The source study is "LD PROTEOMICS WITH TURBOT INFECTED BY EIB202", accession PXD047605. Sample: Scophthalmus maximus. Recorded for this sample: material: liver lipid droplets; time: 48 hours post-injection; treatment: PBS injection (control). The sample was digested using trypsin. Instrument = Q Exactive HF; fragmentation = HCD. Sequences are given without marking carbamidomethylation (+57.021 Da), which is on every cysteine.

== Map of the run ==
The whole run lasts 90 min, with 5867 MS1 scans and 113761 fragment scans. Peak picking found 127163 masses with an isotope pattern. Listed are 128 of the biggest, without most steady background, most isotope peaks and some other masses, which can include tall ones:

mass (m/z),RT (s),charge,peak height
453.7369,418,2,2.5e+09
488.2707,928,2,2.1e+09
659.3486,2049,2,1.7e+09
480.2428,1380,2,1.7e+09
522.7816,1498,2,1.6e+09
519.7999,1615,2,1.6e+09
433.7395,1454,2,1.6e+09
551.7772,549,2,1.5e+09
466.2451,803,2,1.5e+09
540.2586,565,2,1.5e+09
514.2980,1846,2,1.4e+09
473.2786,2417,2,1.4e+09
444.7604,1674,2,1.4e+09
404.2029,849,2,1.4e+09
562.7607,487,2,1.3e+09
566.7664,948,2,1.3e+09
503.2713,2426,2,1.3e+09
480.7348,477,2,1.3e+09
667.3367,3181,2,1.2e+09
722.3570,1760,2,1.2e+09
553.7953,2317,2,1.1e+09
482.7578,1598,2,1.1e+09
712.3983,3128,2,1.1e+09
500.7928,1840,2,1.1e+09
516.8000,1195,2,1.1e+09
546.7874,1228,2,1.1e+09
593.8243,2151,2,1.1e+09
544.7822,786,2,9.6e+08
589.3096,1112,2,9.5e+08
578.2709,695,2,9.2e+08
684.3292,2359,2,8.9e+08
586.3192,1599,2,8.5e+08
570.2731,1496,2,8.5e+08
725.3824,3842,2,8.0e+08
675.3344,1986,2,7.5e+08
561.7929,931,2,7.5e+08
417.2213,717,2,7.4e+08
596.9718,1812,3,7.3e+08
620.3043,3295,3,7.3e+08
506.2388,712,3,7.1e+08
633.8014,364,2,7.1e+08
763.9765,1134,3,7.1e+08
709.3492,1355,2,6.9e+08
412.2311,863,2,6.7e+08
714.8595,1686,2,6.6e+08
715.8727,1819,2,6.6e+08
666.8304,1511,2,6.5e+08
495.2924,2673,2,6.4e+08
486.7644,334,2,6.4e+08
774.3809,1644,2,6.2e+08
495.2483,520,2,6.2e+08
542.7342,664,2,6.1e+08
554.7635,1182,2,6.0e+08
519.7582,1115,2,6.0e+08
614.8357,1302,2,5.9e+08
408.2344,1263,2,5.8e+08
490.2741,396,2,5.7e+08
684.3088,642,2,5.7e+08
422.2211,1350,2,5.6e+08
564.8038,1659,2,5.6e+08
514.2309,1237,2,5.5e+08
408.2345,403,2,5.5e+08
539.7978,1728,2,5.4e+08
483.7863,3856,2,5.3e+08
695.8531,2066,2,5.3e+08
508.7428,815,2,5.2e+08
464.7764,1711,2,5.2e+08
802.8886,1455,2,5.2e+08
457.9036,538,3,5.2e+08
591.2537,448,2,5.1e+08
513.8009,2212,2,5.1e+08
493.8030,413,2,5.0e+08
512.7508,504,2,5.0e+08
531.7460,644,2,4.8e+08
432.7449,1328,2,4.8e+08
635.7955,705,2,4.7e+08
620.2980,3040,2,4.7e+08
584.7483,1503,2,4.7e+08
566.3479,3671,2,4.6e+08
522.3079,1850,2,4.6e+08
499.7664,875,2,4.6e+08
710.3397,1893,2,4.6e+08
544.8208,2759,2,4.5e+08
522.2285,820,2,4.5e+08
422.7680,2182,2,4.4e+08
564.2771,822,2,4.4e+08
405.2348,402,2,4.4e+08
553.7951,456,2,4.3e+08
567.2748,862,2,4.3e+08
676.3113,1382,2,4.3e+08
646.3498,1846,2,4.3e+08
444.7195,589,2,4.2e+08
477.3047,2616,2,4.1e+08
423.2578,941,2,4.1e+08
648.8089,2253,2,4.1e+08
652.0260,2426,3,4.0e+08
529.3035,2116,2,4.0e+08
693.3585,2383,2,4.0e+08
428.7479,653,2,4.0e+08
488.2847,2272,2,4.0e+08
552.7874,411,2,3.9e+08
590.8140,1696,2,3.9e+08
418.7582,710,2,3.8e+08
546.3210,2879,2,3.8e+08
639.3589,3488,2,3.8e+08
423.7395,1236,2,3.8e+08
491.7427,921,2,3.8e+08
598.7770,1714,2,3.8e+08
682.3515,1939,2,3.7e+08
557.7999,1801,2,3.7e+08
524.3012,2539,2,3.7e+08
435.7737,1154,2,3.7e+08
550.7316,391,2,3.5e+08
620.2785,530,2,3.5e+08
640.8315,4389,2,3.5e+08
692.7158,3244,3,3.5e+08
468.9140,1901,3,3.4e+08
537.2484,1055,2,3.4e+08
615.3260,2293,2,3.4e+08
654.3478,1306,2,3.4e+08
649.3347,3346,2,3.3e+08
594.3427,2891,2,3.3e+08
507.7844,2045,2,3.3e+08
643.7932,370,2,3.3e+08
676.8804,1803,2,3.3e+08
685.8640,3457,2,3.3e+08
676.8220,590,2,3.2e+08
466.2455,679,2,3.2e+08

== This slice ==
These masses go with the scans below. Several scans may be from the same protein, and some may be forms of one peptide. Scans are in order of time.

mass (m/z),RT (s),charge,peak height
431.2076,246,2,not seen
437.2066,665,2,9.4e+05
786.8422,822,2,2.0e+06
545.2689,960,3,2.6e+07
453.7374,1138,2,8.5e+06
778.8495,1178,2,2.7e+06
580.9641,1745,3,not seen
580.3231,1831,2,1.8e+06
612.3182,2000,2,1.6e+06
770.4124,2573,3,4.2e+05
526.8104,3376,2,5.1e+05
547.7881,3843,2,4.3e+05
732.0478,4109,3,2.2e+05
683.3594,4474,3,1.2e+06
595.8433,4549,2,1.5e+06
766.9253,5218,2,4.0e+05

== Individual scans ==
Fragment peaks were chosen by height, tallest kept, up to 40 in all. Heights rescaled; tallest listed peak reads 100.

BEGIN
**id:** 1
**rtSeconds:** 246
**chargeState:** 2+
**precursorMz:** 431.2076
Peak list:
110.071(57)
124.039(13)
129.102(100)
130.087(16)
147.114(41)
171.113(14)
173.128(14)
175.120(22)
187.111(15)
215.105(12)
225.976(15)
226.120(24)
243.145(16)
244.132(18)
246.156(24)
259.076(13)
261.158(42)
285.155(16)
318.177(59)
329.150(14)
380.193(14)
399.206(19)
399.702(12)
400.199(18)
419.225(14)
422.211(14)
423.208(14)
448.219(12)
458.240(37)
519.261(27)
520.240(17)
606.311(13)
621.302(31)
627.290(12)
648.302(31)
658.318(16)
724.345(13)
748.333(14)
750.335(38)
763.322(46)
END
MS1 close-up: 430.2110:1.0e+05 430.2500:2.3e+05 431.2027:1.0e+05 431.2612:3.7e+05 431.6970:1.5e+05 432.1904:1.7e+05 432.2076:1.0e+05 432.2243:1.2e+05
Labelled peaks: nothing assigned
ID: no peptide assigned

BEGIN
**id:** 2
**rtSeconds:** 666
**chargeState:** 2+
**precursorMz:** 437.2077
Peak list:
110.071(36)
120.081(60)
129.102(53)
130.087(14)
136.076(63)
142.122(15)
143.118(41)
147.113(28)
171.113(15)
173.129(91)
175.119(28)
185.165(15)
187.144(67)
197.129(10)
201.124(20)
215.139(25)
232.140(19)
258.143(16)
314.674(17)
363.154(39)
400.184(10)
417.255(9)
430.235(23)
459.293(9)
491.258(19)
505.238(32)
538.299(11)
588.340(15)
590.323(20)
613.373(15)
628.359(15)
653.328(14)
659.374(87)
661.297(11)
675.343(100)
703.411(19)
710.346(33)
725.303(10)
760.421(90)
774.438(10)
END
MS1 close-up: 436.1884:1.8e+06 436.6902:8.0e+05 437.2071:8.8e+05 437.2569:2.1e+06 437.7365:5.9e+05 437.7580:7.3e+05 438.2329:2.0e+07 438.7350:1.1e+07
Labelled peaks: [(136.076, "immonium Y"), (175.119, "y(1)"), (538.299, "y(4)"), (653.328, "y(5)"), (710.346, "y(6)")]
ID: YGDSLYR (very likely)

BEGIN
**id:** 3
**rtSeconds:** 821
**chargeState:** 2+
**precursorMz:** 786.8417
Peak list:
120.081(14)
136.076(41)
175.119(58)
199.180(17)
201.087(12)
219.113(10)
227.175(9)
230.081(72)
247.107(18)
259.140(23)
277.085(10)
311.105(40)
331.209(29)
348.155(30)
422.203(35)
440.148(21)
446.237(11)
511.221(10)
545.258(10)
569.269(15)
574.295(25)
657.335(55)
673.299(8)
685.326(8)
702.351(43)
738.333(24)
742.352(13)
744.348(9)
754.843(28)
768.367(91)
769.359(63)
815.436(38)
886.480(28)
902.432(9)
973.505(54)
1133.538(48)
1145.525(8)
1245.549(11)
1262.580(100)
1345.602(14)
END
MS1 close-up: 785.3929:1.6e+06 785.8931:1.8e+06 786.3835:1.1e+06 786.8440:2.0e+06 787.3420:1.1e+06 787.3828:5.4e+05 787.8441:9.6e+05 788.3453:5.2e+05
Labelled peaks: [(136.076, "immonium Y"), (175.119, "y(1)"), (247.107, "b(2)-64"), (277.085, "int. M(ox)E"), (311.105, "b(2)"), (331.209, "y(3)"), (440.148, "b(3)"), (446.237, "y(4)"), (574.295, "y(5)"), (685.326, "y(6)-17"), (702.351, "y(6)"), (754.843, "prec-64^2"), (815.436, "y(7)"), (886.480, "y(8)"), (973.505, "y(9)"), (1133.538, "y(10)"), (1245.549, "y(11)-17"), (1262.580, "y(11)")]
ID: YM(ox)ECSALQQDGVR (near certain)

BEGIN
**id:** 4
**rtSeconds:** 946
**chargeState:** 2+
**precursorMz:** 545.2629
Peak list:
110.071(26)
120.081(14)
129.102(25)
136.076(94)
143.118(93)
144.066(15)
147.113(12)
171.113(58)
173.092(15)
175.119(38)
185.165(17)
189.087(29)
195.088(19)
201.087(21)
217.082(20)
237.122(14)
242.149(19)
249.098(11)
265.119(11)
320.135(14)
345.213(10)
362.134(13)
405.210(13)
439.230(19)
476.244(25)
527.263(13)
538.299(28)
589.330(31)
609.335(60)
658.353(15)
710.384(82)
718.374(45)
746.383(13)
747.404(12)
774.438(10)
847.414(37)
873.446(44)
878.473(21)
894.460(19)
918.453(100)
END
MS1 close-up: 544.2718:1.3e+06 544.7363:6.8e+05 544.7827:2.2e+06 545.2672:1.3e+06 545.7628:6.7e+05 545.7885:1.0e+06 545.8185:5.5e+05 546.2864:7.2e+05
Labelled peaks: [(136.076, "immonium Y"), (175.119, "y(1)"), (189.087, "a(2)"), (217.082, "b(2)"), (362.134, "b(3)-18"), (439.230, "y(3)"), (538.299, "y(4)"), (609.335, "y(5)"), (710.384, "y(6)"), (873.446, "y(7)")]
ID: DTYTAVTYR (near certain)

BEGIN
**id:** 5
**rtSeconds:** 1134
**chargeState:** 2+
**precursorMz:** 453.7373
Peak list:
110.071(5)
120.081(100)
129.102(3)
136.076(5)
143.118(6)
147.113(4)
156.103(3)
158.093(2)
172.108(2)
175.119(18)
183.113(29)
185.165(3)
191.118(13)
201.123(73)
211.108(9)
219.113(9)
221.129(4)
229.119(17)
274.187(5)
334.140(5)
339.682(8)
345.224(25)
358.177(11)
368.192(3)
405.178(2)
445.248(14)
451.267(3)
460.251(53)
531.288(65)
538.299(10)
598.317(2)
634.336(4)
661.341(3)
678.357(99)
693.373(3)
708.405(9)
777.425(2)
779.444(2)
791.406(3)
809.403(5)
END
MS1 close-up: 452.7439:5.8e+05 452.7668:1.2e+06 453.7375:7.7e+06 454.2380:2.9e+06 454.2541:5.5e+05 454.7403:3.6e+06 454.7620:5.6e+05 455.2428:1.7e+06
Labelled peaks: [(120.081, "immonium F"), (158.093, "y(1)-17"), (175.119, "y(1)"), (191.118, "int. FA-28"), (201.123, "a(2)"), (211.108, "b(2)-18"), (219.113, "int. FA"), (229.119, "b(2)"), (274.187, "y(2)"), (334.140, "int. FAD"), (339.682, "y(6)^2"), (345.224, "y(3)"), (358.177, "b(3)-18"), (405.178, "int. FADA"), (460.251, "y(4)"), (531.288, "y(5)"), (678.357, "y(6)"), (777.425, "y(7)")]
ID: EVFADAVR (near certain)
Probably co-isolated: QAGLSYIR, 2+, precursor 454.25. Ions: y(3) 451.267, y(4) 538.299, y(6) 708.405, y(7) 779.444

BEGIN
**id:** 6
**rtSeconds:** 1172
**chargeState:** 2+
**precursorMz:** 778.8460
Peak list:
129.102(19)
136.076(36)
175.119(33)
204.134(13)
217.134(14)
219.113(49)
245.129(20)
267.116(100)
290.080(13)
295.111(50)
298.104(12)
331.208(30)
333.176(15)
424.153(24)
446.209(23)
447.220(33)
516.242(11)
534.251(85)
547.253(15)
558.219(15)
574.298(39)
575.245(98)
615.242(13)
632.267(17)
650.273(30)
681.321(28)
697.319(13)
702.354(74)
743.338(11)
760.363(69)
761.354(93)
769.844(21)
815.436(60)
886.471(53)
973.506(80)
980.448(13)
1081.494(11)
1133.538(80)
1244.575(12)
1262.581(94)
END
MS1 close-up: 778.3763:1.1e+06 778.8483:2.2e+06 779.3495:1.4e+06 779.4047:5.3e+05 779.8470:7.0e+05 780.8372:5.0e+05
Relative to scan 3, this peptide measures about 15.99 Da lighter. Shared peaks include that scan's y(3), y(5), y(6), y(7), y(8), y(9), y(10) and y(11). Moved by the same mass: scan 3's b(2) to 295.111, b(3) to 424.153.
Labelled peaks: [(136.076, "immonium Y"), (175.119, "y(1)"), (267.116, "a(2)"), (290.080, "int. EC"), (295.111, "b(2)"), (331.208, "y(3)"), (424.153, "b(3)"), (574.298, "y(5)"), (697.319, "y(12)^2"), (702.354, "y(6)"), (769.844, "prec-18^2"), (815.436, "y(7)"), (886.471, "y(8)"), (973.506, "y(9)"), (1133.538, "y(10)"), (1244.575, "y(11)-18"), (1262.581, "y(11)")]
ID: YMECSALQQDGVR (near certain)

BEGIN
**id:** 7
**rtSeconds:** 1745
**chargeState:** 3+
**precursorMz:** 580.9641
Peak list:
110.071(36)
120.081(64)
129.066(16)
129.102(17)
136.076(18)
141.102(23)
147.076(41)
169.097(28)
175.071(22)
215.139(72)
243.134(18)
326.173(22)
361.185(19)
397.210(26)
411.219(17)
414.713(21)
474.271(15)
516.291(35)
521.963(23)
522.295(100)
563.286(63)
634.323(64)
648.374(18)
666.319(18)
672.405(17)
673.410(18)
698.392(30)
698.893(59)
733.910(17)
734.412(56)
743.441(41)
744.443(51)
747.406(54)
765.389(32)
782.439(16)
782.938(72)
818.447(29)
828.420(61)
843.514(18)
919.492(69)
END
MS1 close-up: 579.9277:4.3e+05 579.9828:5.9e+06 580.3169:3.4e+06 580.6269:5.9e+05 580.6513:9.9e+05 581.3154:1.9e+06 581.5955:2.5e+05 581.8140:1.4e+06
Labelled peaks: [(110.071, "immonium H"), (120.081, "immonium F"), (215.139, "a(2)"), (243.134, "b(2)"), (361.185, "y(3)"), (414.713, "y(7)^2"), (666.319, "b(6)"), (765.389, "b(7)"), (828.420, "y(7)")]
ID: LEHSAQVFPELQGER at M+1 (likely)

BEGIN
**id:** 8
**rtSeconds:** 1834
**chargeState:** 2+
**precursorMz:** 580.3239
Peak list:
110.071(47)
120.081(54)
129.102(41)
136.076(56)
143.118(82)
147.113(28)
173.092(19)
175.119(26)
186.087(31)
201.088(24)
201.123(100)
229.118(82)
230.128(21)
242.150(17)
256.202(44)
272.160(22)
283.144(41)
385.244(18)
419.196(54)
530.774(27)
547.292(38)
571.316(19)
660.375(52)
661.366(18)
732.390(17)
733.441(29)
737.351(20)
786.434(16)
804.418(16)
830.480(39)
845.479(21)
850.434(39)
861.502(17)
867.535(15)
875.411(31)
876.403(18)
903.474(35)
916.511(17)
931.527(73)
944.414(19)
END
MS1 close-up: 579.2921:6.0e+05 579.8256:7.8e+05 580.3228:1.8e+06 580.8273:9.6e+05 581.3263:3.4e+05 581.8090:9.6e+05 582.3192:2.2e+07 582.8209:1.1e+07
Labelled peaks: nothing assigned
ID: unassigned

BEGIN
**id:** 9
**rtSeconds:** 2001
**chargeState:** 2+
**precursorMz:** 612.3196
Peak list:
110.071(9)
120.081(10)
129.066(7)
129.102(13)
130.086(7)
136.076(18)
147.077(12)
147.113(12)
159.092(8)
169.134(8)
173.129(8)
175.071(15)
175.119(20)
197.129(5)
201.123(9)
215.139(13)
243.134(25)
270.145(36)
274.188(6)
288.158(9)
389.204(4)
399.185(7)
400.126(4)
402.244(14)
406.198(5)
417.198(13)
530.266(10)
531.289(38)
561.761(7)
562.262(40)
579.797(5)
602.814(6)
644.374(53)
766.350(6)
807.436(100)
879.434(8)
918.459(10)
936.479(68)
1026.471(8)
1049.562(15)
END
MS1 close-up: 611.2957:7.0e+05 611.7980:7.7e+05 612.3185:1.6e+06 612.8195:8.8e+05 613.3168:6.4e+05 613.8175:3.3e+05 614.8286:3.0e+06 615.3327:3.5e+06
Labelled peaks: [(136.076, "immonium Y"), (147.077, "a(2)"), (173.129, "int. SL-28"), (175.071, "b(2)"), (175.119, "y(1)"), (201.123, "int. SL"), (215.139, "int. LE-28"), (243.134, "int. LE"), (270.145, "b(3)-18"), (274.188, "y(2)"), (288.158, "b(3)"), (389.204, "a(4)"), (399.185, "b(4)-18"), (402.244, "y(3)"), (406.198, "int. LEY"), (417.198, "b(4)"), (531.289, "y(4)"), (644.374, "y(5)"), (807.436, "y(6)"), (936.479, "y(7)"), (1049.562, "y(8)")]
ID: SSLEYLEQVR (near certain)

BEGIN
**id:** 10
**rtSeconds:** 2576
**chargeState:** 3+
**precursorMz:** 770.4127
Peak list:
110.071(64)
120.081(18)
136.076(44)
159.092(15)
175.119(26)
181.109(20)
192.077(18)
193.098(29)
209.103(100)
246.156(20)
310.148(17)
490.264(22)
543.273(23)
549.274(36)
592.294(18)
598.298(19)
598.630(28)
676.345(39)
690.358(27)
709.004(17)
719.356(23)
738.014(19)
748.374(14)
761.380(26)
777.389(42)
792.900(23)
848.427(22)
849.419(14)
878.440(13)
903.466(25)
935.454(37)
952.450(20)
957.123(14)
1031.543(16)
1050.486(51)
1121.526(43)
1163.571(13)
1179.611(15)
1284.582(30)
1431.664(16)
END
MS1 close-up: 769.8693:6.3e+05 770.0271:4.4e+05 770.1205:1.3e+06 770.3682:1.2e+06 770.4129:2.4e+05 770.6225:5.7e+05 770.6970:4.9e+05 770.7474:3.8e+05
Labelled peaks: [(110.071, "immonium H"), (136.076, "immonium Y"), (175.119, "y(1)"), (903.466, "y(8)"), (1031.543, "b(9)"), (1179.611, "y(10)")]
ID: IAHLLPEEQVYLNQQSGTIR (toss-up)
Probably co-isolated: AHTTGETVVRPVMHEFYADSATWTVDR, 4+, precursor 769.87. Ions: b(2) 209.103, y(4) 490.264, y(5) 676.345, y(6) 777.389, y(7) 848.427, y(8) 935.454, y(9) 1050.486, y(10) 1121.526, y(11) 1284.582

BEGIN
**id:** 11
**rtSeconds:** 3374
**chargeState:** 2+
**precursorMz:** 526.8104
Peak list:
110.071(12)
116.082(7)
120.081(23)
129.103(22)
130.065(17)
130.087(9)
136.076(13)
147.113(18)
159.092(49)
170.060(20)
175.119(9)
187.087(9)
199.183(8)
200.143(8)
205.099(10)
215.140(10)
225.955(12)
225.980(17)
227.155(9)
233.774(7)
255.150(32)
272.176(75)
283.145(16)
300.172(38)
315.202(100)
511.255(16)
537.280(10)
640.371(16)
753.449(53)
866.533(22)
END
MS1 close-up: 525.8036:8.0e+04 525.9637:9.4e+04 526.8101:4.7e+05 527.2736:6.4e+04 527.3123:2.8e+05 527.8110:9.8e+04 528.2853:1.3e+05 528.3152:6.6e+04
Labelled peaks: [(129.103, "y(1)-18"), (130.087, "y(1)-17"), (147.113, "y(1)"), (159.092, "immonium W"), (272.176, "a(2)"), (300.172, "b(2)"), (315.202, "y(3)"), (640.371, "y(6)"), (753.449, "y(7)"), (866.533, "y(8)")]
ID: WLIDPIPAK (near certain)

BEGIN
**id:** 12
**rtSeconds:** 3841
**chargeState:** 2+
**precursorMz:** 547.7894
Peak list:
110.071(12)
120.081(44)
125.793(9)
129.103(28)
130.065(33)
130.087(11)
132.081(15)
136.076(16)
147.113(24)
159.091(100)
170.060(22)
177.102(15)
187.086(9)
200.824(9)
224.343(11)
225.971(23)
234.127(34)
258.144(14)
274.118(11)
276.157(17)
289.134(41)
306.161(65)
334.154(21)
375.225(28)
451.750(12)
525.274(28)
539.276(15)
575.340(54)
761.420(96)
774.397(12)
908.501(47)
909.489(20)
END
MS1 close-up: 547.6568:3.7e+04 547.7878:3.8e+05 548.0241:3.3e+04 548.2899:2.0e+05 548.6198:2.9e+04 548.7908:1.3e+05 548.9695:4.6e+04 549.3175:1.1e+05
Labelled peaks: [(120.081, "immonium F"), (129.103, "y(1)-18"), (130.087, "y(1)-17"), (147.113, "y(1)"), (159.091, "immonium W"), (258.144, "y(2)-18"), (274.118, "int. WS"), (276.157, "y(2)"), (306.161, "a(2)"), (334.154, "b(2)"), (375.225, "y(3)"), (539.276, "prec-17^2"), (575.340, "y(5)"), (761.420, "y(6)"), (908.501, "y(7)")]
ID: WFWSIVEK (near certain)

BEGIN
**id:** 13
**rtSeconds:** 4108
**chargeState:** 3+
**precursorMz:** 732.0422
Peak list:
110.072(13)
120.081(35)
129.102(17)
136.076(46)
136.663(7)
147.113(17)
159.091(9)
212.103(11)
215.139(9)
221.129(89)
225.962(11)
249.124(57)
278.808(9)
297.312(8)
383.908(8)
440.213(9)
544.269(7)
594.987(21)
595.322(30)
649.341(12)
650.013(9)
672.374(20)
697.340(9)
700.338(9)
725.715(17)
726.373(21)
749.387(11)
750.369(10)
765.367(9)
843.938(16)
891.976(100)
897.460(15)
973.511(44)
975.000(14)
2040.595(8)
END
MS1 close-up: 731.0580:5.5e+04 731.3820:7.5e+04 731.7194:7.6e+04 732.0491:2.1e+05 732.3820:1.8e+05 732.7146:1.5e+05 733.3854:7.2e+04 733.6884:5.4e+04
Labelled peaks: nothing assigned
ID: not identified

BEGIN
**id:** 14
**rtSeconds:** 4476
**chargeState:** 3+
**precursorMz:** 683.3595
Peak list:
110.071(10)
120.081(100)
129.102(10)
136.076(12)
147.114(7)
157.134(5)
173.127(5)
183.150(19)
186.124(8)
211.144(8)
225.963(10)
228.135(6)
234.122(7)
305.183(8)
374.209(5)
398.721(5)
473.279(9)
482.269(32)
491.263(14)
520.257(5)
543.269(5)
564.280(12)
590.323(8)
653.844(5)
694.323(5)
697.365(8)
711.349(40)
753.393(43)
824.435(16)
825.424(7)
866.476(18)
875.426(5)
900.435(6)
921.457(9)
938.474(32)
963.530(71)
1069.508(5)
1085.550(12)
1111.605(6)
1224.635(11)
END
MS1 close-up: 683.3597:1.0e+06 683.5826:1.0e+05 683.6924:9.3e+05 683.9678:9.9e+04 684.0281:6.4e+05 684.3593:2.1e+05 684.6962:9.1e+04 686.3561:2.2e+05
Labelled peaks: nothing assigned
ID: none found

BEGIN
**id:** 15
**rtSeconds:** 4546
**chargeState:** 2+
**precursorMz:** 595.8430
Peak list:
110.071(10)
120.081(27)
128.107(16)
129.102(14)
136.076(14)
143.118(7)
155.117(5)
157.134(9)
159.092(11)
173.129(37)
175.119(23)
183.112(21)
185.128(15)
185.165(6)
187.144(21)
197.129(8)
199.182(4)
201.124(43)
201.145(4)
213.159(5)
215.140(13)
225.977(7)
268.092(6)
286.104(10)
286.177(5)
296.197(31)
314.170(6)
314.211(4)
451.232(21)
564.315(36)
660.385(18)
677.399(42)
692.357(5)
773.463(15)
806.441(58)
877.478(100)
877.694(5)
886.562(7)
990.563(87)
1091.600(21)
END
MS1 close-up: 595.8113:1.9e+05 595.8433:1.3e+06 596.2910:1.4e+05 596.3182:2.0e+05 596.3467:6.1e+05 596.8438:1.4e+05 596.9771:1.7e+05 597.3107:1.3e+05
Labelled peaks: [(120.081, "immonium F"), (157.134, "int. LA-28"), (173.129, "a(2)"), (175.119, "y(1)"), (183.112, "b(2)-18"), (185.128, "int. LA"), (187.144, "int. TL-28"), (197.129, "int. TL-18"), (201.124, "b(2)"), (215.140, "int. TL"), (286.177, "int. TLA"), (296.197, "b(3)-18"), (314.170, "int. LAE"), (314.211, "b(3)"), (451.232, "y(3)"), (564.315, "y(4)"), (677.399, "y(5)"), (806.441, "y(6)"), (877.478, "y(7)"), (990.563, "y(8)")]
ID: VTLAELLFER (near certain)

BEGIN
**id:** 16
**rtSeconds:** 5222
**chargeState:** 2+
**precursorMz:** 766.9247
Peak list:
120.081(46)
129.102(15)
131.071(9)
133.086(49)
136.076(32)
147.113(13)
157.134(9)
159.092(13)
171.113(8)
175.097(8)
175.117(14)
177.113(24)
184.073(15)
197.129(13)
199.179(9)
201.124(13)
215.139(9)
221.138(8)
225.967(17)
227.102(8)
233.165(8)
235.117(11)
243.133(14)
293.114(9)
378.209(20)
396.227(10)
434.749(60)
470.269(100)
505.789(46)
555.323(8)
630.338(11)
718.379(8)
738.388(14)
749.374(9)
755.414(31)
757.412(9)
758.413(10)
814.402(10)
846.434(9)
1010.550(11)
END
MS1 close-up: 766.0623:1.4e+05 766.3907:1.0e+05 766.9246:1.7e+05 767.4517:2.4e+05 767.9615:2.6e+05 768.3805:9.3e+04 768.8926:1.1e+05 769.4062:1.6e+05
Labelled peaks: nothing assigned
ID: unknown

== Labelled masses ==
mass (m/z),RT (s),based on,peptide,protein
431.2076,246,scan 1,unknown,-
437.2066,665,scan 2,YGDSLYR,GTP-binding protein 4 (A0A6A4TUZ9)
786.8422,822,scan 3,YM(ox)ECSALQQDGVR,Rho-related GTP-binding protein RhoG (A0A6A4T653)
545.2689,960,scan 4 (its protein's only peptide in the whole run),DTYTAVTYR,tmem70 (rests on one peptide)
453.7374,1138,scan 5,EVFADAVR,Rho-related GTP-binding protein RhoG (A0A6A4T653)
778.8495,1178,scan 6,YMECSALQQDGVR,Rho-related GTP-binding protein RhoG (A0A6A4T653)
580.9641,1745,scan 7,LEHSAQVFPELQGER at M+1 (uncertain),"E3 ubiquitin-protein ligase UBR5 (A0A2U9AZI1), if the peptide is right"
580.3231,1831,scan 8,unknown,-
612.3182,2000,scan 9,SSLEYLEQVR,GTP-binding protein 4 (A0A6A4TUZ9)
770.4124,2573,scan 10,IAHLLPEEQVYLNQQSGTIR (uncertain),"E3 ubiquitin-protein ligase UBR5 (A0A2U9AZI1), if the peptide is right"
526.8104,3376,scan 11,WLIDPIPAK,Bifunctional lysine-specific demethylase and histidyl-hydroxylase (A0A6A4RU45)
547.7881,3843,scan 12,WFWSIVEK,E3 ubiquitin-protein ligase UBR5 (A0A2U9AZI1)
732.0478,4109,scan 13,unknown,-
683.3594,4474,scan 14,unknown,-
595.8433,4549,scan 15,VTLAELLFER,Bifunctional lysine-specific demethylase and histidyl-hydroxylase (A0A6A4RU45)
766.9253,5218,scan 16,unknown,-

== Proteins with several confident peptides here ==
- Scans 2 and 9: 2 peptides of GTP-binding protein 4 (F2P81_000134, A0A6A4TUZ9). These scans cover residues 193-199 and 220-229 of its 794 residues.
- Scans 3, 5 and 6: 2 peptides of Rho-related GTP-binding protein RhoG (F2P81_007705, A0A6A4T653). These scans cover residues 1107-1127 of its 1337 residues.
- Scans 11 and 15: 2 peptides of Bifunctional lysine-specific demethylase and histidyl-hydroxylase (F2P81_024385, A0A6A4RU45). These scans cover residues 150-158 and 562-571 of its 580 residues.